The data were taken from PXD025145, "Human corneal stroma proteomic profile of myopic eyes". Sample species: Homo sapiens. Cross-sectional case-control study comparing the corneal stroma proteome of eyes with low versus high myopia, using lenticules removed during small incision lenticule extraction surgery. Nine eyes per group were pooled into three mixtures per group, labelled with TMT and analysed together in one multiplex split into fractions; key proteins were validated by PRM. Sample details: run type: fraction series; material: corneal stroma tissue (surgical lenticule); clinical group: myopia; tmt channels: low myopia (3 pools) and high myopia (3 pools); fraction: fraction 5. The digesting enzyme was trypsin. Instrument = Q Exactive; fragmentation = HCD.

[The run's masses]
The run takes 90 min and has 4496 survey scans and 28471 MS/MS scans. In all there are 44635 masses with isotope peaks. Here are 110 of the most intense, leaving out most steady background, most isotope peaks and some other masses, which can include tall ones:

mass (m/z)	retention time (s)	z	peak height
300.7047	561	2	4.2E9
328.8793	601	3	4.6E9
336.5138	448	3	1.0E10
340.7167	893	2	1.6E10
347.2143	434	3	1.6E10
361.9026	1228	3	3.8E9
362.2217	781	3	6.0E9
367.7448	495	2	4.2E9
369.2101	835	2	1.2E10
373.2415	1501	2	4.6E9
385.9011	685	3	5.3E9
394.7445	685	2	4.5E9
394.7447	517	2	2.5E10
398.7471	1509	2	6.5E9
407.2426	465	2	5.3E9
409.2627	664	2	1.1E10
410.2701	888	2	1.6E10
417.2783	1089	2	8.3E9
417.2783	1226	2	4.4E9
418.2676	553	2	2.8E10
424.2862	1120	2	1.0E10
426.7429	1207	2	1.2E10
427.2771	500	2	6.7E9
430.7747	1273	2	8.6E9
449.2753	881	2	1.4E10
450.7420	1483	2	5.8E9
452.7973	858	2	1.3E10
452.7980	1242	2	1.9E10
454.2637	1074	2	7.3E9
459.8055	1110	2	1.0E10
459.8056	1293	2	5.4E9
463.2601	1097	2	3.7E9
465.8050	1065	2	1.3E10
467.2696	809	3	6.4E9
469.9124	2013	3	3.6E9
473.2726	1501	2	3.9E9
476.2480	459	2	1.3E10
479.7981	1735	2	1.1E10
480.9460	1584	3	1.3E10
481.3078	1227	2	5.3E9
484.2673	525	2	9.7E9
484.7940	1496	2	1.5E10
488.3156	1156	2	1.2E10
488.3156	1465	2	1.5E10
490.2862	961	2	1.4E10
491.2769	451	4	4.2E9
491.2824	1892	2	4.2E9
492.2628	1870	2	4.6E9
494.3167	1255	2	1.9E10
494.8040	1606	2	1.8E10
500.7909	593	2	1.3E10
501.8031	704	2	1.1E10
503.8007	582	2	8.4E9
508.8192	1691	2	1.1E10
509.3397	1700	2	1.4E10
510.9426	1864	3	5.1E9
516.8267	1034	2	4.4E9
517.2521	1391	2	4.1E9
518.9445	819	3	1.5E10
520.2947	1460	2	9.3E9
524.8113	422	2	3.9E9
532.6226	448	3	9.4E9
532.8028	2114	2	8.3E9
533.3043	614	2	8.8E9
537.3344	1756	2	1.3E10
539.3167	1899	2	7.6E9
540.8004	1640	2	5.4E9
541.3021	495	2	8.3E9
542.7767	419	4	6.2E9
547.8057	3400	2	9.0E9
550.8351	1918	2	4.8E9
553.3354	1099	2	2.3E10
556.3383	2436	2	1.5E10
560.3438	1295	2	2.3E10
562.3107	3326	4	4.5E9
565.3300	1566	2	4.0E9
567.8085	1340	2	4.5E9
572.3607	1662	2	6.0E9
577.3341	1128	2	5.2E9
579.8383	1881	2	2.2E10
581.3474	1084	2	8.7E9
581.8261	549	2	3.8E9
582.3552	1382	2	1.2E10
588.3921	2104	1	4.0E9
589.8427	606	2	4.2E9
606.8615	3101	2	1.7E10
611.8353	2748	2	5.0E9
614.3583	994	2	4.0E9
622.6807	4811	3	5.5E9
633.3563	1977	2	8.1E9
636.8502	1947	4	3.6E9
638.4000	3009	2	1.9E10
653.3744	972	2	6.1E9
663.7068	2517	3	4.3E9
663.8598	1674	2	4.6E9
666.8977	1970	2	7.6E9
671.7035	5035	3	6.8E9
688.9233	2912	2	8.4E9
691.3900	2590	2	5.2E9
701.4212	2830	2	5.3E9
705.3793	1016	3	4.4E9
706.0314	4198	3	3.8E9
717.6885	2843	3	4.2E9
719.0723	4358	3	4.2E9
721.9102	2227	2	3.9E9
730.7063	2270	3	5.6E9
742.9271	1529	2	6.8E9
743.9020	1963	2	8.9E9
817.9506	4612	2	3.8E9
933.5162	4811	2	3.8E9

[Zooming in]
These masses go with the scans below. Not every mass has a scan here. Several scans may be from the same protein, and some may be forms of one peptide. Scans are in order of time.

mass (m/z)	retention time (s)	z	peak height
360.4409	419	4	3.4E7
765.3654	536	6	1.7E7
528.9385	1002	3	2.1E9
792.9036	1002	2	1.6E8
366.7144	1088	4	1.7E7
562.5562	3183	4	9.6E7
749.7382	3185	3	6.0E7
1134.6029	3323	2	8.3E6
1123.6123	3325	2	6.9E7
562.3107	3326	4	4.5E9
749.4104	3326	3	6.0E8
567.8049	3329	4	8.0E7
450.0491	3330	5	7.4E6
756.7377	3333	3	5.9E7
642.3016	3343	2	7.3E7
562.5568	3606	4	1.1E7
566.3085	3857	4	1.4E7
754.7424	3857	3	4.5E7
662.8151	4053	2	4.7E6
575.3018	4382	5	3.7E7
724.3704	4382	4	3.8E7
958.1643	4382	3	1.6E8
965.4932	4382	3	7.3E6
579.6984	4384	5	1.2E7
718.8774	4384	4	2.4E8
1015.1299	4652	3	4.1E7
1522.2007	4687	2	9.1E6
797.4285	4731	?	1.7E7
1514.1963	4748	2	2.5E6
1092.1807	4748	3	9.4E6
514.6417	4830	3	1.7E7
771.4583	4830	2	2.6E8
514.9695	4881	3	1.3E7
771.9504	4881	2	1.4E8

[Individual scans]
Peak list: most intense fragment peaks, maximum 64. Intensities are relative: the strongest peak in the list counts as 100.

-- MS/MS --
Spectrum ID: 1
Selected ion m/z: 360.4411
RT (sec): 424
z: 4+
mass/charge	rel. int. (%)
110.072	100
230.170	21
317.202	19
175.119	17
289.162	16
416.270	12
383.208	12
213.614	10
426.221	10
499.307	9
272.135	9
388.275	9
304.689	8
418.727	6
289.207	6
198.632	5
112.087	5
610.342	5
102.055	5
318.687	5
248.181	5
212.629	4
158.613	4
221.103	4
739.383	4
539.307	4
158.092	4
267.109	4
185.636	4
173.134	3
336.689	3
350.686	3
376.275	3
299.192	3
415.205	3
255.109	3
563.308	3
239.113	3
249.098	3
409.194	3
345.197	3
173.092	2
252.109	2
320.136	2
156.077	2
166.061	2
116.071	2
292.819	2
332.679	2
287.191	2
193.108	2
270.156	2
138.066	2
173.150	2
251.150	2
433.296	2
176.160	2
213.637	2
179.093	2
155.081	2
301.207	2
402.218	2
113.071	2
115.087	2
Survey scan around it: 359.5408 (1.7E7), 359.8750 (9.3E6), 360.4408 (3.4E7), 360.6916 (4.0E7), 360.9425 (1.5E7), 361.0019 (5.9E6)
Rank 1: (tmt)-SVM(ox)HEALHNR
Match probability: 98%
Source protein: Immunoglobulin heavy constant gamma 3 (IGHG3, P01860)
Peaks accounted for: 102.055 (Imm-E) | 110.072 (Imm-H) | 112.087 (Imm-R-NH3) | 158.092 (y1-NH3) | 175.119 (y1) | 213.614 (y3 2+) | 230.170 (intact tag) | 239.113 (int HE-CO) | 249.098 (int HE-H2O) | 251.150 (int LH) | 252.109 (int HN) | 267.109 (int HE) | 270.156 (y4 2+) | 272.135 (y2-NH3) | 289.162 (y2) | 289.207 (a1) | 292.819 (y7 3+) | 317.202 (b1) | 350.686 (b4 2+) | 388.275 (a2) | 409.194 (y3-NH3) | 415.205 (b5 2+) | 416.270 (b2) | 426.221 (y3) | 499.307 (b3-CH4SO) | 539.307 (y4) | 563.308 (b3) | 610.342 (y5) | 739.383 (y6)

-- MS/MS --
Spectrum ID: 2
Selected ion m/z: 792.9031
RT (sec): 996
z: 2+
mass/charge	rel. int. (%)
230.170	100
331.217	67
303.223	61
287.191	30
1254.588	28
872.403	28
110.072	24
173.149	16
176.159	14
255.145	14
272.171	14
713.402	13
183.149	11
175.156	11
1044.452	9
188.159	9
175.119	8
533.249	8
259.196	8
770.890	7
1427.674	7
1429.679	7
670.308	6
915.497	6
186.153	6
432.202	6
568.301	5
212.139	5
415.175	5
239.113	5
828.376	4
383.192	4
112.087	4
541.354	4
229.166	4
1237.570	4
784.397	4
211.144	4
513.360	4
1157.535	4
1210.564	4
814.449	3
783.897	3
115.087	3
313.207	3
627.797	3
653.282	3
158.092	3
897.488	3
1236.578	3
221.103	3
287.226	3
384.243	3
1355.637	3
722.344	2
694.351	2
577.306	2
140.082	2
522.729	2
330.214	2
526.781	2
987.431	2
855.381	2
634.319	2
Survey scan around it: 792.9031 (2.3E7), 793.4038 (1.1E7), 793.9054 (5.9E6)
Rank 1: (tmt)-TPLGDTTHTC(cam)PR
Match probability: 99%
Source protein: Immunoglobulin heavy constant gamma 3 (IGHG3, P01860)
Peaks accounted for: 110.072 (Imm-H) | 112.087 (Imm-R-NH3) | 158.092 (y1-NH3) | 175.119 (y1) | 183.149 (int PL-CO) | 211.144 (int PL) | 221.103 (int TH-H2O) | 230.170 (intact tag) | 239.113 (int TH) | 255.145 (y2-NH3) | 272.171 (y2) | 303.223 (a1) | 331.217 (b1) | 383.192 (int PLGD) | 415.175 (y3-NH3) | 432.202 (y3) | 513.360 (a3) | 522.729 (y9 2+) | 526.781 (b8 2+) | 533.249 (y4) | 541.354 (b3) | 568.301 (b9-H2O 2+) | 577.306 (b9 2+) | 627.797 (y11 2+) | 653.282 (y5-NH3) | 670.308 (y5) | 713.402 (b5) | 783.897 (precursor-H2O 2+) | 784.397 (precursor-H2O 2+ isotope) | 814.449 (b6) | 855.381 (y7-NH3) | 872.403 (y7) | 897.488 (b7-H2O) | 915.497 (b7) | 987.431 (y8) | 1044.452 (y9) | 1157.535 (y10) | 1236.578 (y11-H2O) | 1237.570 (y11-NH3) | 1254.588 (y11)

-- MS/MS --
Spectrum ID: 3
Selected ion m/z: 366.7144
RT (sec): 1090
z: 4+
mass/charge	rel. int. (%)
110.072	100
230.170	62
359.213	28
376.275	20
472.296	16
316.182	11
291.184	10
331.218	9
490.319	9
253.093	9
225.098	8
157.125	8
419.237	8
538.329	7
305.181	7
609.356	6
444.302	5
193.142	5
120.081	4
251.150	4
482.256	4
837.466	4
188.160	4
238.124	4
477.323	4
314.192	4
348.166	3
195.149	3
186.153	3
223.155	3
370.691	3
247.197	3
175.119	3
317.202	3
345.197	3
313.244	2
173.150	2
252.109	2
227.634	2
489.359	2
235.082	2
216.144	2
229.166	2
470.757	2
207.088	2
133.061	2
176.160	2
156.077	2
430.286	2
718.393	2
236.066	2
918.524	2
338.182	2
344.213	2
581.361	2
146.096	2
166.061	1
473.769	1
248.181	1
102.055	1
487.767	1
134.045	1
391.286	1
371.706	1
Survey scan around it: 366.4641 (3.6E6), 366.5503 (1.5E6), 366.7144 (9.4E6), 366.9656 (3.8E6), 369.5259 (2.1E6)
Rank 1: (tmt)-ELHLDHNK(tmt)
Match probability: 99%
Source protein: Biglycan (BGN, P21810)
Peaks accounted for: 102.055 (Imm-E) | 110.072 (Imm-H) | 223.155 (int LH-CO) | 225.098 (int DH-CO) | 230.170 (intact tag) | 251.150 (int LH) | 252.109 (int HN) | 253.093 (int DH) | 305.181 (b3 2+) | 314.192 (y3 2+) | 331.218 (a1) | 359.213 (b1) | 371.706 (y4 2+) | 376.275 (y1) | 419.237 (b5 2+) | 444.302 (a2) | 472.296 (b2) | 487.767 (b6 2+) | 490.319 (y2) | 581.361 (a3) | 609.356 (b3) | 837.466 (b5)

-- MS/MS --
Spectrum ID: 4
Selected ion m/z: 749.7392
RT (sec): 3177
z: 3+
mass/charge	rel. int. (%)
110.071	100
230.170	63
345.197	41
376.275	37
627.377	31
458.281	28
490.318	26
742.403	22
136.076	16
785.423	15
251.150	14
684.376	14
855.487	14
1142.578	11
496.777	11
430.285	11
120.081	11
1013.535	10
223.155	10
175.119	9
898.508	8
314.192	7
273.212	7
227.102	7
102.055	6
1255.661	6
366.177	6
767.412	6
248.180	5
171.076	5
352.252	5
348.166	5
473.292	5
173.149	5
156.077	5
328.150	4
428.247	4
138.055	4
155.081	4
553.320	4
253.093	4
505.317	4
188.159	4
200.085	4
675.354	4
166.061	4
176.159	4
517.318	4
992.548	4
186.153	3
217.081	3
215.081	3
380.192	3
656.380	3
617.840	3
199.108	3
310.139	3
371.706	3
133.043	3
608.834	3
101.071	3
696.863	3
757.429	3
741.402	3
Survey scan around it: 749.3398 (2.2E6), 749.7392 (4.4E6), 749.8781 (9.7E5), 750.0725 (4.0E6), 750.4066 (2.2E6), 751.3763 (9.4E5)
Relative to scan 3, this peptide measures about 783.37 Da heavier. The peaks in common include scan 3's y1, y2, y3 2+ and y4 2+. Shifted by that mass, divided by the ion's charge: that scan's b1 to 1142.578 (b8 here), b2 to 1255.661 (b9 here), b3 2+ to 696.863 (b10 2+ here).
Rank 1: (tmt)-DLPETLN(deam)ELHLDHNK(tmt)
Match probability: 99%
Source protein: Biglycan (BGN, P21810)
Peaks accounted for: 102.055 (Imm-E) | 110.071 (Imm-H) | 199.108 (int PE-CO) | 223.155 (int LH-CO) | 227.102 (int PE) | 230.170 (intact tag) | 251.150 (int LH) | 253.093 (int DH) | 310.139 (int PET-H2O) | 314.192 (y3 2+) | 328.150 (int PET) | 345.197 (b1) | 366.177 (int HLD) | 371.706 (y4 2+) | 376.275 (y1) | 380.192 (int ELH) | 428.247 (y5 2+) | 430.285 (a2) | 458.281 (b2) | 473.292 (y2-NH3) | 490.318 (y2) | 496.777 (y6 2+) | 553.320 (y7 2+) | 608.834 (y8-H2O 2+) | 617.840 (y8 2+) | 627.377 (y3) | 656.380 (a4) | 675.354 (y9 2+) | 684.376 (b4) | 696.863 (b10 2+) | 742.403 (y4) | 757.429 (a5) | 767.412 (b5-H2O) | 785.423 (b5) | 855.487 (y5) | 898.508 (b6) | 992.548 (y6) | 1013.535 (b7) | 1142.578 (b8) | 1255.661 (b9)

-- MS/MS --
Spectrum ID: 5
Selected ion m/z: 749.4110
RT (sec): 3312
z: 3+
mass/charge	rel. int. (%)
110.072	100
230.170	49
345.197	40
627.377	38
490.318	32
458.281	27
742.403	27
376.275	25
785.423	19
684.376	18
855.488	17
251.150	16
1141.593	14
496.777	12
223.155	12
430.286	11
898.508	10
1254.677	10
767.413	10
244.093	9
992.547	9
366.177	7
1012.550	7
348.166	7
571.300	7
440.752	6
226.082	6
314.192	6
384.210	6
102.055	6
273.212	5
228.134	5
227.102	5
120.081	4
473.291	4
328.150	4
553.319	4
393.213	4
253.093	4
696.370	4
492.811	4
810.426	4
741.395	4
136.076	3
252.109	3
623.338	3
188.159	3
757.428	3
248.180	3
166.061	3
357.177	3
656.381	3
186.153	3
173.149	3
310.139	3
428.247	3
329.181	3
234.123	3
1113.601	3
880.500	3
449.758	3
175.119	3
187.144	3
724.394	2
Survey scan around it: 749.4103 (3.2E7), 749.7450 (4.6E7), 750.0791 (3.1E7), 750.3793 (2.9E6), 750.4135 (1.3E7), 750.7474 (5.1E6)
Compared with scan 4, this peptide measures about 0.98 Da lighter. Recurring here: that scan's y3, y3 2+, y4, y5, y5 2+, y6, y6 2+ and y7 2+. Shifted by that mass, divided by the ion's charge: scan 4's b7 to 1012.550, b8 to 1141.593, b9 to 1254.677, b10 2+ to 696.370.
Rank 1: (tmt)-DLPETLNELHLDHNK(tmt)
Match probability: 99%
Source protein: Biglycan (BGN, P21810)
Peaks accounted for: 102.055 (Imm-E) | 110.072 (Imm-H) | 223.155 (int LH-CO) | 226.082 (int NE-H2O) | 227.102 (int PE) | 228.134 (int LN) | 230.170 (intact tag) | 244.093 (int NE) | 251.150 (int LH) | 252.109 (int HN) | 253.093 (int DH) | 310.139 (int PET-H2O) | 314.192 (y3 2+) | 328.150 (int PET) | 329.181 (int TLN) | 345.197 (b1) | 357.177 (int LNE) | 366.177 (int HLD) | 376.275 (y1) | 428.247 (y5 2+) | 430.286 (a2) | 458.281 (b2) | 473.291 (y2-NH3) | 490.318 (y2) | 496.777 (y6 2+) | 553.319 (y7 2+) | 627.377 (y3) | 656.381 (a4) | 684.376 (b4) | 696.370 (b10 2+) | 724.394 (y4-H2O) | 742.403 (y4) | 757.428 (a5) | 767.413 (b5-H2O) | 785.423 (b5) | 810.426 (b12 2+) | 855.488 (y5) | 880.500 (b6-H2O) | 898.508 (b6) | 992.547 (y6) | 1012.550 (b7) | 1113.601 (a8) | 1141.593 (b8) | 1254.677 (b9)

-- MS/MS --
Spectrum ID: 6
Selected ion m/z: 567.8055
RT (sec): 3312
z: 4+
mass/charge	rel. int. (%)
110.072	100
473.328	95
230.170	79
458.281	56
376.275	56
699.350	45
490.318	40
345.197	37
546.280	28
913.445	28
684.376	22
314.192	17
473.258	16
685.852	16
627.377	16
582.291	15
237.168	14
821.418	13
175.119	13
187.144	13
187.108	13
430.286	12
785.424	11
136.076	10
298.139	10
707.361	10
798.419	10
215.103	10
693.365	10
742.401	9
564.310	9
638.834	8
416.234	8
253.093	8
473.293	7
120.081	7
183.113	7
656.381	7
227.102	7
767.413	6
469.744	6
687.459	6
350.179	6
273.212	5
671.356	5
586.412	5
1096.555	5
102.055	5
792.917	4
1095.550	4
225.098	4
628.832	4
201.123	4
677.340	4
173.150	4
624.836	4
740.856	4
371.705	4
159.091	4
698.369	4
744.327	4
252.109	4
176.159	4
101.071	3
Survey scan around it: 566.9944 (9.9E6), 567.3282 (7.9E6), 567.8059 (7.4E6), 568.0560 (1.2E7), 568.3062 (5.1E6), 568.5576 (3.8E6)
Against scan 5, this peptide measures about 21.98 Da heavier. Recurring here: that scan's b2, b4, b5, y1, y2, y3, y3 2+ and y4. Moved by the same mass, divided by the ion's charge: that scan's b10 2+ to 707.361, b12 2+ to 821.418.
Rank 1: (tmt)-DLPETLNELHLDHNK(tmt) with a sodium ion in place of a proton (+21.982 Da); the site is not settled
Match probability: 90%
Source protein: Biglycan (BGN, P21810)
Peaks accounted for: 102.055 (Imm-E) | 110.072 (Imm-H) | 225.098 (int DH-CO) | 227.102 (int PE) | 230.170 (intact tag) | 252.109 (int HN) | 253.093 (int DH) | 314.192 (y3 2+) | 345.197 (b1) | 371.705 (y4 2+) | 376.275 (y1) | 430.286 (a2) | 458.281 (b2) | 473.293 (y2-NH3) | 490.318 (y2) | 627.377 (y3) | 628.832 (y8 2+) | 656.381 (a4) | 677.340 (y9-NH3 2+) | 684.376 (b4) | 685.852 (y9 2+) | 707.361 (b10 2+) | 742.401 (y4) | 767.413 (b5-H2O) | 785.424 (b5) | 792.917 (y11 2+) | 821.418 (b12 2+)

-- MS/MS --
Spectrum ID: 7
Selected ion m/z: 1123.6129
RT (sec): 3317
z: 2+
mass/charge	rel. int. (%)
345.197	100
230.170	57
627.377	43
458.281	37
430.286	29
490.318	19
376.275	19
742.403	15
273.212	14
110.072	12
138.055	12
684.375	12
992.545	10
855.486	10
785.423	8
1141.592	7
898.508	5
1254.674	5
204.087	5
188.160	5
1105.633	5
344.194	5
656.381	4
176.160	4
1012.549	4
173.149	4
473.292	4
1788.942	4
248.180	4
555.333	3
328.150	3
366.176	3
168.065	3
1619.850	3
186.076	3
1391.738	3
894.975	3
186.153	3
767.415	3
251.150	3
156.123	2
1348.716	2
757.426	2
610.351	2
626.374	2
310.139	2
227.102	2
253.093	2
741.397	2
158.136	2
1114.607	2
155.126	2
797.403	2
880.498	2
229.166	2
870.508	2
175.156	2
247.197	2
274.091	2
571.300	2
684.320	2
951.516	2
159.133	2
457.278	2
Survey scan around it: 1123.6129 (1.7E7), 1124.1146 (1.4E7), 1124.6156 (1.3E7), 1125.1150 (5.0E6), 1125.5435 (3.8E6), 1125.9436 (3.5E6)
The same neutral mass as scan 5, in a different charge state and at about the same time. The peaks in common include that scan's b8, b9, y1, y2, y3, y4, y5 and y6.
Rank 1: (tmt)-DLPETLNELHLDHNK(tmt)
Match probability: 99%
Source protein: Biglycan (BGN, P21810)
Peaks accounted for: 110.072 (Imm-H) | 227.102 (int PE) | 230.170 (intact tag) | 251.150 (int LH) | 253.093 (int DH) | 310.139 (int PET-H2O) | 328.150 (int PET) | 345.197 (b1) | 366.176 (int HLD) | 376.275 (y1) | 430.286 (a2) | 458.281 (b2) | 473.292 (y2-NH3) | 490.318 (y2) | 555.333 (b3) | 610.351 (y3-NH3) | 627.377 (y3) | 656.381 (a4) | 684.320 (int PETLNE) | 684.375 (b4) | 742.403 (y4) | 757.426 (a5) | 767.415 (b5-H2O) | 785.423 (b5) | 855.486 (y5) | 870.508 (a6) | 880.498 (b6-H2O) | 894.975 (y13 2+) | 898.508 (b6) | 951.516 (y14 2+) | 992.545 (y6) | 1012.549 (b7) | 1105.633 (y7) | 1114.607 (precursor-H2O 2+) | 1141.592 (b8) | 1254.674 (b9) | 1348.716 (y9) | 1391.738 (b10) | 1619.850 (b12) | 1788.942 (y13)

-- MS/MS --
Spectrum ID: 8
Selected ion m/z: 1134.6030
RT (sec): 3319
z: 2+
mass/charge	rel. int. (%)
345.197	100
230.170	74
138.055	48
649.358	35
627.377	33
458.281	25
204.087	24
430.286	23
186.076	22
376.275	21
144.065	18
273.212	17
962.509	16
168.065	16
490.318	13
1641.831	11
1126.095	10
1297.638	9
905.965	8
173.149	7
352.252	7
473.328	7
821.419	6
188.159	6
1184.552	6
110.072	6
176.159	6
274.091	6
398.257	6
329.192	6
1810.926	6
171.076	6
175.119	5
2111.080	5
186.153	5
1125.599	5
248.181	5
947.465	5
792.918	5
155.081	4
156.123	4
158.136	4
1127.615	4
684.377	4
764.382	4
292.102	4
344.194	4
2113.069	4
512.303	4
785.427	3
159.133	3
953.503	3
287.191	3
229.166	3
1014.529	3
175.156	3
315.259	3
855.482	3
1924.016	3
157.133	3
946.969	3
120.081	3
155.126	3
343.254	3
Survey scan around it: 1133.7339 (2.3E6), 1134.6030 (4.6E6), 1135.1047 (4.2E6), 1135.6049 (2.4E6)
The same neutral mass as scan 6, at another charge and at about the same time. A modification may sit on another residue here, which would move the fragments between the two sites. Shared peaks include scan 6's b2, b4, b5, b12 2+, y1, y2, y3 and y11 2+.
Rank 1: (tmt)-DLPETLNELHLDHNK(tmt) and a sodium ion in place of a proton (+21.982 Da), position not fixed by the fragments
Match probability: 90%
Source protein: Biglycan (BGN, P21810)
Peaks accounted for: 110.072 (Imm-H) | 230.170 (intact tag) | 345.197 (b1) | 376.275 (y1) | 430.286 (a2) | 458.281 (b2) | 490.318 (y2) | 627.377 (y3) | 684.377 (b4) | 764.382 (y4) | 785.427 (b5) | 792.918 (y11 2+) | 821.419 (b12 2+) | 905.965 (y13 2+) | 946.969 (b14 2+) | 947.465 (b14 2+ isotope) | 953.503 (y14-H2O 2+) | 962.509 (y14 2+) | 1014.529 (y6) | 1125.599 (precursor-H2O 2+) | 1126.095 (precursor-NH3 2+) | 1127.615 (y7) | 1641.831 (b12) | 1810.926 (y13) | 1924.016 (y14)

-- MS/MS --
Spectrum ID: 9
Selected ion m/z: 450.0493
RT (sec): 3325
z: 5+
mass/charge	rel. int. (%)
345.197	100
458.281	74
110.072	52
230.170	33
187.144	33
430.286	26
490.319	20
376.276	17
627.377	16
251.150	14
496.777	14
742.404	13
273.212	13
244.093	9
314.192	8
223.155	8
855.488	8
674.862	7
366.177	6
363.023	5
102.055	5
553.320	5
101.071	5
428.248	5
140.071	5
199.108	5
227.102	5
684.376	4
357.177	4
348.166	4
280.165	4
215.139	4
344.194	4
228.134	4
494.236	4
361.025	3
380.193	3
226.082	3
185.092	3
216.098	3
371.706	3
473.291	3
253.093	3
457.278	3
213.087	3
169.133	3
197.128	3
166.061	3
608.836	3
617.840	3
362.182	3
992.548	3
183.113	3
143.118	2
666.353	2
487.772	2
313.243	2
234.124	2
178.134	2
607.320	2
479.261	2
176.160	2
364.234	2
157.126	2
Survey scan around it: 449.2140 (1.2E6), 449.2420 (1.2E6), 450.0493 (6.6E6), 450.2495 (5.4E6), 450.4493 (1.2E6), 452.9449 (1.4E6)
Same neutral mass as scan 5, at another charge and at about the same time. Recurring here: scan 5's y3, y3 2+, y4, y5, y5 2+, y6, y6 2+ and y7 2+.
Rank 1: (tmt)-DLPETLNELHLDHNK(tmt)
Match probability: 99%
Source protein: Biglycan (BGN, P21810)
Peaks accounted for: 102.055 (Imm-E) | 110.072 (Imm-H) | 187.144 (int TL-CO) | 197.128 (int TL-H2O) | 199.108 (int PE-CO) | 215.139 (int TL) | 216.098 (int NE-CO) | 223.155 (int LH-CO) | 226.082 (int NE-H2O) | 227.102 (int PE) | 228.134 (int LN) | 230.170 (intact tag) | 244.093 (int NE) | 251.150 (int LH) | 253.093 (int DH) | 314.192 (y3 2+) | 345.197 (b1) | 357.177 (int LNE) | 362.182 (int ELH-H2O) | 364.234 (int LHL) | 366.177 (int HLD) | 371.706 (y4 2+) | 376.276 (y1) | 380.193 (int ELH) | 428.248 (y5 2+) | 430.286 (a2) | 458.281 (b2) | 473.291 (y2-NH3) | 479.261 (int LHLD) | 487.772 (y6-H2O 2+) | 490.319 (y2) | 494.236 (int NELH) | 496.777 (y6 2+) | 553.320 (y7 2+) | 608.836 (y8-H2O 2+) | 617.840 (y8 2+) | 627.377 (y3) | 674.862 (y9 2+) | 684.376 (b4) | 742.404 (y4) | 855.488 (y5) | 992.548 (y6)

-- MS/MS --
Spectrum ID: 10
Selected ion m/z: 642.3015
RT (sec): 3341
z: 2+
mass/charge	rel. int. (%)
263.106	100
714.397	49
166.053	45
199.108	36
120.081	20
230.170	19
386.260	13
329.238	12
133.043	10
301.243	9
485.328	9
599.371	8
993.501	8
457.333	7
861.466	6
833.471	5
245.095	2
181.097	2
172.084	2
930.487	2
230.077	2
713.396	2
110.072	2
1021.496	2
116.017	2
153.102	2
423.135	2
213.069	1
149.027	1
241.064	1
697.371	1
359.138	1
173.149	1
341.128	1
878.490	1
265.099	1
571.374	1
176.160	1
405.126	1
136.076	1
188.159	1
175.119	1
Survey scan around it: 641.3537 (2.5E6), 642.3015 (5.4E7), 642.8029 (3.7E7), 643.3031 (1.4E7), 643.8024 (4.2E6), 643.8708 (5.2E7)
Rank 1: (tmt)-VGVNDFC(cam)PM(ox)
Match probability: 98%
Source protein: Biglycan (BGN, P21810)
Peaks accounted for: 120.081 (Imm-F) | 133.043 (Imm-C(cam)) | 166.053 (y1) | 199.108 (y2-CH4SO) | 230.077 (int ND) | 230.170 (intact tag) | 245.095 (y2-H2O) | 263.106 (y2) | 301.243 (a1) | 329.238 (b1) | 359.138 (y3-CH4SO) | 386.260 (b2) | 405.126 (y3-H2O) | 423.135 (y3) | 457.333 (a3) | 485.328 (b3) | 571.374 (a4) | 599.371 (b4) | 697.371 (b5-NH3) | 714.397 (b5) | 833.471 (a6) | 861.466 (b6) | 993.501 (a7) | 1021.496 (b7)

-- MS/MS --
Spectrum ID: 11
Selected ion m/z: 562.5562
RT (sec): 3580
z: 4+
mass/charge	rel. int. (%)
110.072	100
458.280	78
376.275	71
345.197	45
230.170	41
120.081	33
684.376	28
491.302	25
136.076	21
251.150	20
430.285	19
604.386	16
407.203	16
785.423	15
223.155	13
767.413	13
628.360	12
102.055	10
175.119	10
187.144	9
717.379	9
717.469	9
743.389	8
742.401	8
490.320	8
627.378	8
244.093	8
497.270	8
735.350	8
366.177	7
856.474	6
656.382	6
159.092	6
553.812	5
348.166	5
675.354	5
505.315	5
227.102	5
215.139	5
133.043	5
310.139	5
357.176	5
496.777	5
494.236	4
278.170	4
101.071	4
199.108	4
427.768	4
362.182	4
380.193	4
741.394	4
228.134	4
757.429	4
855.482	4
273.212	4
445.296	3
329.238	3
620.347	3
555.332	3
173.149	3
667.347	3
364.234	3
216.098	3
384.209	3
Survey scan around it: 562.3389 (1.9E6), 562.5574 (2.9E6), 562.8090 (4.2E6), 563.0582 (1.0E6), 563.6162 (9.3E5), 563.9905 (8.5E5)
Same neutral mass as scan 4, at another charge, but 7 min later. A modification may sit on another residue here, which would move the fragments between the two sites. The peaks in common include scan 4's b1, b2, b4, b5, y1 and y9 2+.
Rank 1: (tmt)-DLPETLNELHLDHN(deam)K(tmt)
Match probability: 98%
Source protein: Biglycan (BGN, P21810)
Peaks accounted for: 102.055 (Imm-E) | 110.072 (Imm-H) | 187.144 (int TL-CO) | 199.108 (int PE-CO) | 215.139 (int TL) | 216.098 (int NE-CO) | 223.155 (int LH-CO) | 227.102 (int PE) | 228.134 (int LN) | 230.170 (intact tag) | 244.093 (int NE) | 251.150 (int LH) | 345.197 (b1) | 357.176 (int LNE) | 362.182 (int ELH-H2O) | 364.234 (int LHL) | 366.177 (int HLD) | 376.275 (y1) | 380.193 (int ELH) | 430.285 (a2) | 458.280 (b2) | 491.302 (y2) | 494.236 (int NELH) | 497.270 (y6 2+) | 553.812 (y7 2+) | 555.332 (b3) | 628.360 (y3) | 656.382 (a4) | 675.354 (y9 2+) | 684.376 (b4) | 743.389 (y4) | 757.429 (a5) | 767.413 (b5-H2O) | 785.423 (b5) | 856.474 (y5)

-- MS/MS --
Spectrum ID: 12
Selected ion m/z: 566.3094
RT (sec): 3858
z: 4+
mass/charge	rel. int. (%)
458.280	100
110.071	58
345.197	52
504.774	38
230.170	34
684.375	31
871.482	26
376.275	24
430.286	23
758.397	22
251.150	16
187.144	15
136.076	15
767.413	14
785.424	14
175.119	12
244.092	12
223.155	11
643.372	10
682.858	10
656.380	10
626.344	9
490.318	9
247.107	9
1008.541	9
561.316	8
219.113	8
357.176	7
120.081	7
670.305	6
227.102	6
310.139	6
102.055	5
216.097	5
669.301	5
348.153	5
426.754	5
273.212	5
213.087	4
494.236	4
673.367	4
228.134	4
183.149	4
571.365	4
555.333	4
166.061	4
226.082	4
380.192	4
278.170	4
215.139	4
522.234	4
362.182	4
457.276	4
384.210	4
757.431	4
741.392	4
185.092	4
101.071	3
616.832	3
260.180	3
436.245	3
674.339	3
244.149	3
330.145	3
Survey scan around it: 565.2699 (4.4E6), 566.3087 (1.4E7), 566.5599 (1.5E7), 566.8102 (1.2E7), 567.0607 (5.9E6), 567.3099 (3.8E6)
Relative to scan 7, the neutral mass is about 16.00 Da heavier. Recurring here: that scan's b1, b2, b3, b4, b5, y1 and y2. Shifted by that mass: scan 7's y3 to 643.372, y4 to 758.397, y5 to 871.482, y6 to 1008.541.
Rank 1: (tmt)-DLPETLNELHLDH(ox)NK(tmt)
Match probability: 90%
Source protein: Biglycan (BGN, P21810)
Peaks accounted for: 102.055 (Imm-E) | 110.071 (Imm-H) | 187.144 (int TL-CO) | 215.139 (int TL) | 216.097 (int NE-CO) | 223.155 (int LH-CO) | 226.082 (int NE-H2O) | 227.102 (int PE) | 228.134 (int LN) | 230.170 (intact tag) | 244.092 (int NE) | 251.150 (int LH) | 345.197 (b1) | 357.176 (int LNE) | 362.182 (int ELH-H2O) | 376.275 (y1) | 380.192 (int ELH) | 430.286 (a2) | 436.245 (y5 2+) | 458.280 (b2) | 490.318 (y2) | 494.236 (int NELH) | 504.774 (y6 2+) | 555.333 (b3) | 561.316 (y7 2+) | 616.832 (y8-H2O 2+) | 626.344 (y3-NH3) | 643.372 (y3) | 656.380 (a4) | 674.339 (y9-NH3 2+) | 682.858 (y9 2+) | 684.375 (b4) | 757.431 (a5) | 758.397 (y4) | 767.413 (b5-H2O) | 785.424 (b5) | 871.482 (y5) | 1008.541 (y6)

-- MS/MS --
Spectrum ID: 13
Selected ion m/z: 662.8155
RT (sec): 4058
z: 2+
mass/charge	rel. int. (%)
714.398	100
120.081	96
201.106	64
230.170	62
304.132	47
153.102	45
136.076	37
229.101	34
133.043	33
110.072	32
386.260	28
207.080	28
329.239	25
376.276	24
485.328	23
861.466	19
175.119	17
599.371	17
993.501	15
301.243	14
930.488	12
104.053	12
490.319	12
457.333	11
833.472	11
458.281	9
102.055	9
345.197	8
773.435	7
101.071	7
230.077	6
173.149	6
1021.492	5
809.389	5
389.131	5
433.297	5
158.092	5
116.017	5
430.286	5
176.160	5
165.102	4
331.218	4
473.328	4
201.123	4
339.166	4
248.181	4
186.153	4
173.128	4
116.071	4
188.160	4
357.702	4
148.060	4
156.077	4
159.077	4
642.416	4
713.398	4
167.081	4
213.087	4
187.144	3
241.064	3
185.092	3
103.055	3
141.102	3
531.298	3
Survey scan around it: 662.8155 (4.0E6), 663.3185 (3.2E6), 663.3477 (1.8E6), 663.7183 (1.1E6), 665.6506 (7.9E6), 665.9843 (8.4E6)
Against scan 10, this peptide measures about 41.03 Da heavier. Recurring here: that scan's b1, b2, b3, b4, b5, b6 and b7. Moved by the same mass: scan 10's y1 to 207.080 (y2 here), y2 to 304.132 (y3 here).
Rank 1: (tmt)-VGVNDFC(cam)PMG
Match probability: 99%
Source protein: Biglycan (BGN, P21810)
Peaks accounted for: 104.053 (Imm-M) | 120.081 (Imm-F) | 133.043 (Imm-C(cam)) | 201.106 (int PM-CO) | 207.080 (y2) | 229.101 (int PM) | 230.077 (int ND) | 230.170 (intact tag) | 301.243 (a1) | 304.132 (y3) | 329.239 (b1) | 386.260 (b2) | 389.131 (int C(cam)PM) | 457.333 (a3) | 485.328 (b3) | 599.371 (b4) | 714.398 (b5) | 833.472 (a6) | 861.466 (b6) | 993.501 (a7) | 1021.492 (b7)

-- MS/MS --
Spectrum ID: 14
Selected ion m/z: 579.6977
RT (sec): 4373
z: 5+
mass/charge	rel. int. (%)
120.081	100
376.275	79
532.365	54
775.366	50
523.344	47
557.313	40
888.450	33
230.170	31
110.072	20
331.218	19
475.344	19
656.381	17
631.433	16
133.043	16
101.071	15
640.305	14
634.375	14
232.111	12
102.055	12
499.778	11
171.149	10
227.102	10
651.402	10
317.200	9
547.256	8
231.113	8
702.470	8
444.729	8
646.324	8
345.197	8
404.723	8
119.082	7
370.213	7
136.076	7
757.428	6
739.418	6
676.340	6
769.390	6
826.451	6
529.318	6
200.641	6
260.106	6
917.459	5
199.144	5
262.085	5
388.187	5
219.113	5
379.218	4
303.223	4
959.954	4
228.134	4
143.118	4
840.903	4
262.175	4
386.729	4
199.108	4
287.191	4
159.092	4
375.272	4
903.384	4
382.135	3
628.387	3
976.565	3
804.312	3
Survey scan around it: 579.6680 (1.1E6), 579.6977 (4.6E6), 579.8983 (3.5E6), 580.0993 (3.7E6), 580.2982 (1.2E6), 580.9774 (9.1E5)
Rank 1: (tmt)-TPEVTC(cam)VVVDVSHEDPEVQFK(tmt) with a sodium ion in place of a proton (+21.982 Da) (unlocalised)
Match probability: 90%
Source protein: Immunoglobulin heavy constant gamma 3 (IGHG3, P01860)
Peaks accounted for: 101.071 (Imm-Q) | 102.055 (Imm-E) | 110.072 (Imm-H) | 120.081 (Imm-F) | 133.043 (Imm-C(cam)) | 171.149 (int VV-CO) | 199.108 (int PE-CO) | 199.144 (int VV) | 227.102 (int PE) | 228.134 (int VQ) | 230.170 (intact tag) | 232.111 (int C(cam)V-CO) | 260.106 (int C(cam)V) | 262.085 (int TC(cam)) | 262.175 (y2 2+) | 303.223 (a1) | 331.218 (b1) | 376.275 (y1) | 523.344 (y2) | 529.318 (a3) | 557.313 (b3) | 628.387 (a4) | 634.375 (y3-NH3) | 651.402 (y3) | 656.381 (b4) | 739.418 (b5-H2O) | 757.428 (b5) | 840.903 (y12 2+) | 917.459 (b6) | 959.954 (b15 2+) | 976.565 (y6)

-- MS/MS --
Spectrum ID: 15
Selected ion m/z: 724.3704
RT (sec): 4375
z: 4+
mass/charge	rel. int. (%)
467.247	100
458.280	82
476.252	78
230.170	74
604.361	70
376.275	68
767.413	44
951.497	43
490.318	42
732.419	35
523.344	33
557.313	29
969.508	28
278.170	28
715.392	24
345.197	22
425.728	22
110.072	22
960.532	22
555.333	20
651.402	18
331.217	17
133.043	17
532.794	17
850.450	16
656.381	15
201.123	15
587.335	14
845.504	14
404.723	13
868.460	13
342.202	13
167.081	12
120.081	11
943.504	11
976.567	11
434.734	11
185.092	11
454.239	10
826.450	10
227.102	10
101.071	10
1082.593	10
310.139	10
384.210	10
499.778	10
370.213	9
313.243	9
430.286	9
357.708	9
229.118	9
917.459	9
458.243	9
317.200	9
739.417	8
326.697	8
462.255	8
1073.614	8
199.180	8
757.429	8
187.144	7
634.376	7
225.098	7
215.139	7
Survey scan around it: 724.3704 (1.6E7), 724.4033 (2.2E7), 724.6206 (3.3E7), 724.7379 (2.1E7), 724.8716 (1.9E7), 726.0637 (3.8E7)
Rank 1: (tmt)-TPEVTC(cam)VVVDVSHEDPEVQFK(tmt) with a sodium ion in place of a proton (+21.982 Da) (unlocalised)
Match probability: 40%
Source protein: Immunoglobulin heavy constant gamma 3 (IGHG3, P01860), if the peptide is right
Peaks accounted for: 101.071 (Imm-Q) | 110.072 (Imm-H) | 120.081 (Imm-F) | 133.043 (Imm-C(cam)) | 230.170 (intact tag) | 331.217 (b1) | 376.275 (y1) | 499.778 (y6 2+) | 523.344 (y2) | 557.313 (b3) | 634.376 (y3-NH3) | 651.402 (y3) | 656.381 (b4) | 739.417 (b5-H2O) | 757.429 (b5) | 917.459 (b6)

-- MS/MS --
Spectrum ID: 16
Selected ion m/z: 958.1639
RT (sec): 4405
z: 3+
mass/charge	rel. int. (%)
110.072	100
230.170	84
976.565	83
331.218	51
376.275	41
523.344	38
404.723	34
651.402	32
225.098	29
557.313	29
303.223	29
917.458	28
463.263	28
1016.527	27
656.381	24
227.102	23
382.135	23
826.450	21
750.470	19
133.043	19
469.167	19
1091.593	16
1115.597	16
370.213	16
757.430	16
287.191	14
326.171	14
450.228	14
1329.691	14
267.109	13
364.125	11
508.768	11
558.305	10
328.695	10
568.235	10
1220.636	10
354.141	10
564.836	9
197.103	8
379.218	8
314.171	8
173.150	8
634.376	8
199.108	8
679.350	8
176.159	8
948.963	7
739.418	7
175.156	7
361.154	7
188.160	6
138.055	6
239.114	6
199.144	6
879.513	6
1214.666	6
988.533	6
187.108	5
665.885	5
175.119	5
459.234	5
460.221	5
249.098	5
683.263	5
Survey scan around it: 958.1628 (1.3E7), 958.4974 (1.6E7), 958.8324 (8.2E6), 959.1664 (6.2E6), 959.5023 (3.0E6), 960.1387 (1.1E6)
Compared with scan 14, the neutral mass is about 21.98 Da lighter. Shared peaks include scan 14's b3, b4, b5, b6, y1, y2, y3 and y6. Moved by the same mass, divided by the ion's charge: scan 14's b15 2+ to 948.963.
Rank 1: (tmt)-TPEVTC(cam)VVVDVSHEDPEVQFK(tmt)
Match probability: 99%
Source protein: Immunoglobulin heavy constant gamma 3 (IGHG3, P01860)
Peaks accounted for: 110.072 (Imm-H) | 133.043 (Imm-C(cam)) | 187.108 (int VS) | 197.103 (int SH-CO) | 199.108 (int PE-CO) | 199.144 (int VV) | 225.098 (int SH) | 227.102 (int PE) | 230.170 (intact tag) | 239.114 (int HE-CO) | 249.098 (int HE-H2O) | 267.109 (int HE) | 303.223 (a1) | 314.171 (int VVD) | 326.171 (int PEV) | 331.218 (b1) | 354.141 (int SHE) | 361.154 (int VTC(cam)) | 364.125 (int HED-H2O) | 376.275 (y1) | 382.135 (int HED) | 460.221 (int VTC(cam)V) | 469.167 (int SHED) | 523.344 (y2) | 557.313 (b3) | 634.376 (y3-NH3) | 651.402 (y3) | 656.381 (b4) | 679.350 (y9 2+) | 739.418 (b5-H2O) | 750.470 (y4) | 757.430 (b5) | 879.513 (y5) | 917.458 (b6) | 948.963 (b15 2+) | 976.565 (y6) | 988.533 (a7) | 1016.527 (b7) | 1091.593 (y7) | 1115.597 (b8) | 1214.666 (b9) | 1220.636 (y8) | 1329.691 (b10)

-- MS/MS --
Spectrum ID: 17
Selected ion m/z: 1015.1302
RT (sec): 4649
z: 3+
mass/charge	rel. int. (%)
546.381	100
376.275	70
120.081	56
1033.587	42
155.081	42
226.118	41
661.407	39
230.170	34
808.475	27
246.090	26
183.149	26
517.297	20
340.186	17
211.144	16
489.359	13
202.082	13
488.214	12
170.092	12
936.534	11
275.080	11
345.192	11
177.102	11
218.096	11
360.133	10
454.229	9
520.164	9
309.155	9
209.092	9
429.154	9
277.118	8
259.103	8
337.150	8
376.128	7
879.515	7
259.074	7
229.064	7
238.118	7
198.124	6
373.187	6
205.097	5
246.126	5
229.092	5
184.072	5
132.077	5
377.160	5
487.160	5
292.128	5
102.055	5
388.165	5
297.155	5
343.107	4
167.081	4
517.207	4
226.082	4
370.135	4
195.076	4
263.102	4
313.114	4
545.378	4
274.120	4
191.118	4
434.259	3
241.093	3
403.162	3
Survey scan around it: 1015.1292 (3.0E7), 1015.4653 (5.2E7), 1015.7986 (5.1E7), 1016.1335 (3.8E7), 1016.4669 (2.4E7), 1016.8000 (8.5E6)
Rank 1: NMNC(cam)IEM(ox)GGNPLENSGFEPGAFDGLK(tmt)
Match probability: 70%
Close rivals: NMNC(cam)IEMGGNP(ox)LENSGFEPGAFDGLK(tmt) 20%
Localization is not certain.
Source protein: Biglycan (BGN, P21810)
Fragments explained for the first candidate: 102.055 (Imm-E) | 120.081 (Imm-F) | 155.081 (int PG) | 177.102 (int GF-CO) | 183.149 (int PL-CO) | 184.072 (int NS-H2O) | 202.082 (int NS) | 205.097 (int GF) | 211.144 (int PL) | 218.096 (a2) | 226.118 (int PGA) | 229.064 (b2-NH3) | 229.092 (int GGN) | 230.170 (intact tag) | 241.093 (int NSG-H2O) | 246.090 (b2) | 246.126 (int C(cam)I-CO) | 259.103 (int NSG) | 263.102 (int FD) | 274.120 (int C(cam)I) | 275.080 (int NC(cam)) | 277.118 (int FE) | 292.128 (int SGF) | 340.186 (int PLE) | 343.107 (b3-NH3) | 360.133 (b3) | 373.187 (int PGAF) | 376.128 (int M(ox)GGN) | 376.275 (y1) | 388.165 (int NC(cam)I) | 403.162 (int C(cam)IE) | 454.229 (int NPLE) | 488.214 (int PGAFD) | 489.359 (y2) | 517.207 (int NC(cam)IE) | 517.297 (y8 2+) | 520.164 (b4) | 546.381 (y3) | 661.407 (y4) | 808.475 (y5) | 879.515 (y6) | 936.534 (y7) | 1033.587 (y8)

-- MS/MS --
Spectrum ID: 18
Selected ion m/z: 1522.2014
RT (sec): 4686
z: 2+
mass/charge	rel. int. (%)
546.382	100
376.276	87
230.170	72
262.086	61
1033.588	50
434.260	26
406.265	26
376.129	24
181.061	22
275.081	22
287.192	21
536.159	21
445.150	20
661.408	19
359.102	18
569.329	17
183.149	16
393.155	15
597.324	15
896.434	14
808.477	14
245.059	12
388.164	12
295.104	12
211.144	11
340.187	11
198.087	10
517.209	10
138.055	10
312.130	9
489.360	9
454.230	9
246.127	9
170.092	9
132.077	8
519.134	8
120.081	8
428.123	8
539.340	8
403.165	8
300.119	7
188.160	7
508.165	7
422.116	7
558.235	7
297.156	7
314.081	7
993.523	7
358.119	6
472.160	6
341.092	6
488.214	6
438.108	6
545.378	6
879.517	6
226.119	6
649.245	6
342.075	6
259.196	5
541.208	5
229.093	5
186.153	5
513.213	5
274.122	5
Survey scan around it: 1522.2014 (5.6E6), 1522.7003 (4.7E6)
Rank 1: NM(ox)NC(cam)IEMGGNPLENSGFEPGAFDGLK(tmt)
Match probability: 90%
Source protein: Biglycan (BGN, P21810)
Peaks accounted for: 120.081 (Imm-F) | 183.149 (int PL-CO) | 198.087 (b2-CH4SO) | 211.144 (int PL) | 226.119 (int PGA) | 229.093 (int GGN) | 230.170 (intact tag) | 245.059 (b2-NH3) | 246.127 (int C(cam)I-CO) | 262.086 (b2) | 274.122 (int C(cam)I) | 275.081 (int NC(cam)) | 312.130 (b3-CH4SO) | 340.187 (int PLE) | 358.119 (b3-H2O) | 359.102 (b3-NH3) | 376.129 (b3) | 376.276 (y1) | 388.164 (int NC(cam)I) | 403.165 (int C(cam)IE) | 422.116 (int M(ox)NC(cam)) | 454.230 (int NPLE) | 472.160 (b4-CH4SO) | 488.214 (int PGAFD) | 489.360 (y2) | 508.165 (a4) | 517.209 (int NC(cam)IE) | 519.134 (b4-NH3) | 536.159 (b4) | 546.382 (y3) | 649.245 (b5) | 661.408 (y4) | 808.477 (y5) | 879.517 (y6) | 1033.588 (y8)

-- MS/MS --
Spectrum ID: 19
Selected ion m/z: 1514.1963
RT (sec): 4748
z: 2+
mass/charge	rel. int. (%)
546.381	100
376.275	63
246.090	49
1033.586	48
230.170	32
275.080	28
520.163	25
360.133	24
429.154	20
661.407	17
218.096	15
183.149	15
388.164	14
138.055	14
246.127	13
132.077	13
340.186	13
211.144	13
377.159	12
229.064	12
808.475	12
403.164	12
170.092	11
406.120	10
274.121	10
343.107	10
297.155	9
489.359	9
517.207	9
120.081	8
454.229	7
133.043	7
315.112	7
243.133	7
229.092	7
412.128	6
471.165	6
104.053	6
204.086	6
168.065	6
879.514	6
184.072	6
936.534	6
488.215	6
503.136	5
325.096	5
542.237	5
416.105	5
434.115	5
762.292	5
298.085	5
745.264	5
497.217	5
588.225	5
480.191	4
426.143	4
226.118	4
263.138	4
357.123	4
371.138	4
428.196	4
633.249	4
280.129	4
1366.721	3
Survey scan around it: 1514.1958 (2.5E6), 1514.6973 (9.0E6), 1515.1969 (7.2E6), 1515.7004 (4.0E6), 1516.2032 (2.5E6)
Relative to scan 18, the neutral mass is about 16.01 Da lighter. The peaks in common include scan 18's y1, y2, y3, y4, y5, y6 and y8. Shifted by that mass: that scan's b5 to 633.249.
Rank 1: NMNC(cam)IEMGGNPLENSGFEPGAFDGLK(tmt)
Match probability: 99%
Source protein: Biglycan (BGN, P21810)
Peaks accounted for: 104.053 (Imm-M) | 120.081 (Imm-F) | 133.043 (Imm-C(cam)) | 183.149 (int PL-CO) | 211.144 (int PL) | 218.096 (a2) | 226.118 (int PGA) | 229.064 (b2-NH3) | 229.092 (int GGN) | 230.170 (intact tag) | 243.133 (int IE) | 246.090 (b2) | 246.127 (int C(cam)I-CO) | 274.121 (int C(cam)I) | 275.080 (int NC(cam)) | 340.186 (int PLE) | 343.107 (b3-NH3) | 360.133 (b3) | 376.275 (y1) | 388.164 (int NC(cam)I) | 403.164 (int C(cam)IE) | 406.120 (int MNC(cam)) | 454.229 (int NPLE) | 488.215 (int PGAFD) | 489.359 (y2) | 503.136 (b4-NH3) | 517.207 (int NC(cam)IE) | 520.163 (b4) | 546.381 (y3) | 633.249 (b5) | 661.407 (y4) | 745.264 (b6-NH3) | 762.292 (b6) | 808.475 (y5) | 879.514 (y6) | 936.534 (y7) | 1033.586 (y8) | 1366.721 (y11)

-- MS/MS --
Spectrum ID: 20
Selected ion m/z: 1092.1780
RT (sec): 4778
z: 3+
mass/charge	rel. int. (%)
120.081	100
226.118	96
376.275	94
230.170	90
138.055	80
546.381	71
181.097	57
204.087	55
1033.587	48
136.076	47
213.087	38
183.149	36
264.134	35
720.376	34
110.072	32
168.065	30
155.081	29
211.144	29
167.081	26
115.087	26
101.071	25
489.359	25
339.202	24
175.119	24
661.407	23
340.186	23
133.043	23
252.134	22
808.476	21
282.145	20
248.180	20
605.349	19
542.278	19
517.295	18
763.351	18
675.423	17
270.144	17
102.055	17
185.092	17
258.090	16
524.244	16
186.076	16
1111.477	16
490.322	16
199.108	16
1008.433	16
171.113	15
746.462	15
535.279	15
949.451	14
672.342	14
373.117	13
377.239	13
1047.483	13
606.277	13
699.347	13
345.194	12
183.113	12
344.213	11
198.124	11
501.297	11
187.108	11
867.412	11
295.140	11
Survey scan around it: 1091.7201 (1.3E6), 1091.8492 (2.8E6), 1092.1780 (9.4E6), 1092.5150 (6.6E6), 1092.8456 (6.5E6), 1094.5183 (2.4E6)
Rank 1: (tmt)-N(deam)M(ox)NC(cam)IEMGGNPLENSGFEPGAFDGLK(tmt) picked at isotope +1
Match probability: 25%
Close rivals: (tmt)-NM(ox)N(deam)C(cam)IEMGGN(deam)PLENSGFEPGAFDGLK(tmt) 20%; (tmt)-NM(ox)N(deam)C(cam)IEMGGNPLEN(deam)SGFEPGAFDGLK(tmt) 15%; (tmt)-N(deam)M(ox)NC(cam)IEMGGN(deam)PLENSGFEPGAFDGLK(tmt) 15%
Source protein: Biglycan (BGN, P21810), if the peptide is right
Fragments explained for the first candidate: 102.055 (Imm-E) | 120.081 (Imm-F) | 133.043 (Imm-C(cam)) | 226.118 (int PGA) | 230.170 (intact tag) | 340.186 (int PLE) | 345.194 (b1) | 376.275 (y1) | 489.359 (y2) | 517.295 (y8 2+) | 542.278 (b3-CH4SO) | 546.381 (y3) | 606.277 (b3) | 661.407 (y4) | 808.476 (y5) | 1008.433 (b6) | 1033.587 (y8)

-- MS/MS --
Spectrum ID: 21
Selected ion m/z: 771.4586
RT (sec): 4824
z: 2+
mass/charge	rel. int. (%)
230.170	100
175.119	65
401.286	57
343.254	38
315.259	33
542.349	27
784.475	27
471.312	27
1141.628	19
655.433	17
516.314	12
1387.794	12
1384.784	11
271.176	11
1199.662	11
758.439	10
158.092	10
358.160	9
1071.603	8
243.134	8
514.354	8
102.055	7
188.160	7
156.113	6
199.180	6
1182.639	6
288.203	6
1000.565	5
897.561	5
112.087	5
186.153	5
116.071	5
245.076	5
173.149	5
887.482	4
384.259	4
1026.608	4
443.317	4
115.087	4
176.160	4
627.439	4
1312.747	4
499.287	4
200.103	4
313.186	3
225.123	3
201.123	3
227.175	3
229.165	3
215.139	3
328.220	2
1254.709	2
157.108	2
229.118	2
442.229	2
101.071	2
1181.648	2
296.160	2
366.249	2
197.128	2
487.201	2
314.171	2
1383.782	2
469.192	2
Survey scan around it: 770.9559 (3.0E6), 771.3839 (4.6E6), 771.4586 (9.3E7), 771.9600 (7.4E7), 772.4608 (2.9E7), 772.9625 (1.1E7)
Rank 1: (tmt)-IQAIELEDLLR
Match probability: 99%
Source protein: Biglycan (BGN, P21810)
Peaks accounted for: 101.071 (Imm-Q) | 102.055 (Imm-E) | 112.087 (Imm-R-NH3) | 157.108 (y1-H2O) | 158.092 (y1-NH3) | 175.119 (y1) | 199.180 (int LL-CO) | 200.103 (int QA) | 201.123 (int DL-CO) | 215.139 (int IE-CO) | 225.123 (int IE-H2O) | 227.175 (int LL) | 229.118 (int DL) | 230.170 (intact tag) | 243.134 (int IE) | 245.076 (int ED) | 271.176 (y2-NH3) | 288.203 (y2) | 296.160 (int AIE-H2O) | 313.186 (int QAI) | 314.171 (int AIE) | 315.259 (a1) | 343.254 (b1) | 358.160 (int LED) | 384.259 (y3-NH3) | 401.286 (y3) | 442.229 (int QAIE) | 443.317 (a2) | 471.312 (b2) | 487.201 (int ELED) | 499.287 (y4-NH3) | 514.354 (a3) | 516.314 (y4) | 542.349 (b3) | 627.439 (a4) | 655.433 (b4) | 758.439 (y6) | 784.475 (b5) | 887.482 (y7) | 897.561 (b6) | 1000.565 (y8) | 1026.608 (b7) | 1071.603 (y9) | 1141.628 (b8) | 1181.648 (y10-H2O) | 1182.639 (y10-NH3) | 1199.662 (y10) | 1254.709 (b9)

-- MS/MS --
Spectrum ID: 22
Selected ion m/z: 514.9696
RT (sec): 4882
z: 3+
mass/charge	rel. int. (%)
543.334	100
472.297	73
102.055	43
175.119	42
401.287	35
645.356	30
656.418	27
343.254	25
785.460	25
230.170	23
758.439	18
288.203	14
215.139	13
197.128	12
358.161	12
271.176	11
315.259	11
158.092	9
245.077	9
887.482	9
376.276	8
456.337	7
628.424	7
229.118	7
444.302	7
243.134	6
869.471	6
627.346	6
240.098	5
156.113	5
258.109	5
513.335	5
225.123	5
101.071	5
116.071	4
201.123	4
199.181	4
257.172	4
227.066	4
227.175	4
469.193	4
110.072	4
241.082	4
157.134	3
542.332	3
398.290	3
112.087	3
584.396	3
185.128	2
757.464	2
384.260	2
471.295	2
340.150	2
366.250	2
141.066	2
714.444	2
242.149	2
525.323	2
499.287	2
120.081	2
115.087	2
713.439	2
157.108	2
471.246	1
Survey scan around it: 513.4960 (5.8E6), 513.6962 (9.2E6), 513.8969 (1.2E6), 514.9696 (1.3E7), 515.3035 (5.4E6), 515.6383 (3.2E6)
Against scan 21, the neutral mass is about 0.98 Da heavier. Recurring here: that scan's b1, y1, y2, y3, y6 and y7. Moved by the same mass: scan 21's b2 to 472.297, b3 to 543.334, b4 to 656.418, b5 to 785.460.
Rank 1: (tmt)-IQ(deam)AIELEDLLR
Match probability: 99%
Source protein: Biglycan (BGN, P21810)
Peaks accounted for: 102.055 (Imm-E) | 112.087 (Imm-R-NH3) | 157.108 (y1-H2O) | 157.134 (int AI-CO) | 158.092 (y1-NH3) | 175.119 (y1) | 185.128 (int AI) | 199.181 (int LL-CO) | 201.123 (int DL-CO) | 215.139 (int IE-CO) | 225.123 (int IE-H2O) | 227.066 (int ED-H2O) | 227.175 (int LL) | 229.118 (int DL) | 230.170 (intact tag) | 243.134 (int IE) | 245.077 (int ED) | 271.176 (y2-NH3) | 288.203 (y2) | 315.259 (a1) | 340.150 (int LED-H2O) | 343.254 (b1) | 358.161 (int LED) | 384.260 (y3-NH3) | 401.287 (y3) | 444.302 (a2) | 471.246 (int LEDL) | 472.297 (b2) | 499.287 (y4-NH3) | 525.323 (b3-H2O) | 543.334 (b3) | 627.346 (y5-H2O) | 628.424 (a4) | 645.356 (y5) | 656.418 (b4) | 757.464 (a5) | 758.439 (y6) | 785.460 (b5) | 869.471 (y7-H2O) | 887.482 (y7)

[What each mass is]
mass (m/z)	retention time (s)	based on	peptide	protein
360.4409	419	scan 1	(tmt)-SVM(ox)HEALHNR	IGHG3
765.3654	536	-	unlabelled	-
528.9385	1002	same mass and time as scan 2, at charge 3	(tmt)-TPLGDTTHTC(cam)PR	IGHG3
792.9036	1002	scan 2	(tmt)-TPLGDTTHTC(cam)PR	IGHG3
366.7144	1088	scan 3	(tmt)-ELHLDHNK(tmt)	BGN
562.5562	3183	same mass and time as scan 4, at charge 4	(tmt)-DLPETLN(deam)ELHLDHNK(tmt)	BGN
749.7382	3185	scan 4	(tmt)-DLPETLN(deam)ELHLDHNK(tmt)	BGN
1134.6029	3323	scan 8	(tmt)-DLPETLNELHLDHNK(tmt) plus a sodium ion in place of a proton (+21.982 Da), site not determined	BGN
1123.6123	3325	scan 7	(tmt)-DLPETLNELHLDHNK(tmt)	BGN
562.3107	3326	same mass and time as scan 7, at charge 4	(tmt)-DLPETLNELHLDHNK(tmt)	BGN
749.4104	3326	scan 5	(tmt)-DLPETLNELHLDHNK(tmt)	BGN
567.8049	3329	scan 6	(tmt)-DLPETLNELHLDHNK(tmt) with a sodium ion in place of a proton (+21.982 Da); the site is not settled	BGN
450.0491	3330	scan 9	(tmt)-DLPETLNELHLDHNK(tmt)	BGN
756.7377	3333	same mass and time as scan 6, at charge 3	(tmt)-DLPETLNELHLDHNK(tmt) and a sodium ion in place of a proton (+21.982 Da), position not fixed by the fragments	BGN
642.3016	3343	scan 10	(tmt)-VGVNDFC(cam)PM(ox)	BGN
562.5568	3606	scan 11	(tmt)-DLPETLNELHLDHN(deam)K(tmt)	BGN
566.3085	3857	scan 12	(tmt)-DLPETLNELHLDH(ox)NK(tmt)	BGN
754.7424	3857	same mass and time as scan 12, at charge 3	(tmt)-DLPETLNELHLDH(ox)NK(tmt)	BGN
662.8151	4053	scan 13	(tmt)-VGVNDFC(cam)PMG	BGN
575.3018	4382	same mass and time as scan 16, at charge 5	(tmt)-TPEVTC(cam)VVVDVSHEDPEVQFK(tmt)	IGHG3
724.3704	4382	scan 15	(tmt)-TPEVTC(cam)VVVDVSHEDPEVQFK(tmt), carrying a sodium ion in place of a proton (+21.982 Da) at an undetermined site (only a guess)	IGHG3, if the peptide is right
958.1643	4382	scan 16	(tmt)-TPEVTC(cam)VVVDVSHEDPEVQFK(tmt)	IGHG3
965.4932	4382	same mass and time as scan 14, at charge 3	(tmt)-TPEVTC(cam)VVVDVSHEDPEVQFK(tmt) with a sodium ion in place of a proton (+21.982 Da); the site is not settled	IGHG3
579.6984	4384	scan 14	(tmt)-TPEVTC(cam)VVVDVSHEDPEVQFK(tmt), carrying a sodium ion in place of a proton (+21.982 Da) at an undetermined site	IGHG3
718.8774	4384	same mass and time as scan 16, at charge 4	(tmt)-TPEVTC(cam)VVVDVSHEDPEVQFK(tmt)	IGHG3
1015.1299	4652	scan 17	NMNC(cam)IEM(ox)GGNPLENSGFEPGAFDGLK(tmt) (site uncertain)	BGN
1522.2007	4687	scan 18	NM(ox)NC(cam)IEMGGNPLENSGFEPGAFDGLK(tmt)	BGN
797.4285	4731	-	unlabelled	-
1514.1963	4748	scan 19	NMNC(cam)IEMGGNPLENSGFEPGAFDGLK(tmt)	BGN
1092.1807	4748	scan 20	(tmt)-N(deam)M(ox)NC(cam)IEMGGNPLENSGFEPGAFDGLK(tmt) picked at isotope +1 (only a guess)	BGN, if the peptide is right
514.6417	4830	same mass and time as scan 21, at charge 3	(tmt)-IQAIELEDLLR	BGN
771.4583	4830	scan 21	(tmt)-IQAIELEDLLR	BGN
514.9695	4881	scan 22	(tmt)-IQ(deam)AIELEDLLR	BGN
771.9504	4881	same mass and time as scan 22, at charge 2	(tmt)-IQ(deam)AIELEDLLR	BGN

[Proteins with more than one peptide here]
- Scans 1, 2, 14 and 16: 3 peptides of Immunoglobulin heavy constant gamma 3 (IGHG3, P01860). These scans cover residues 102-113, 186-206 and 356-365 of its 446 residues. Scan 15 may belong here too.
- Scans 3, 4, 5, 6, 7, 8, 9, 10, 11, 12, 13, 17, 18, 19, 21 and 22: 6 peptides of Biglycan (BGN, P21810). These scans cover residues 184-209, 226-251 and 315-324 of its 368 residues. Scan 20 may belong here too.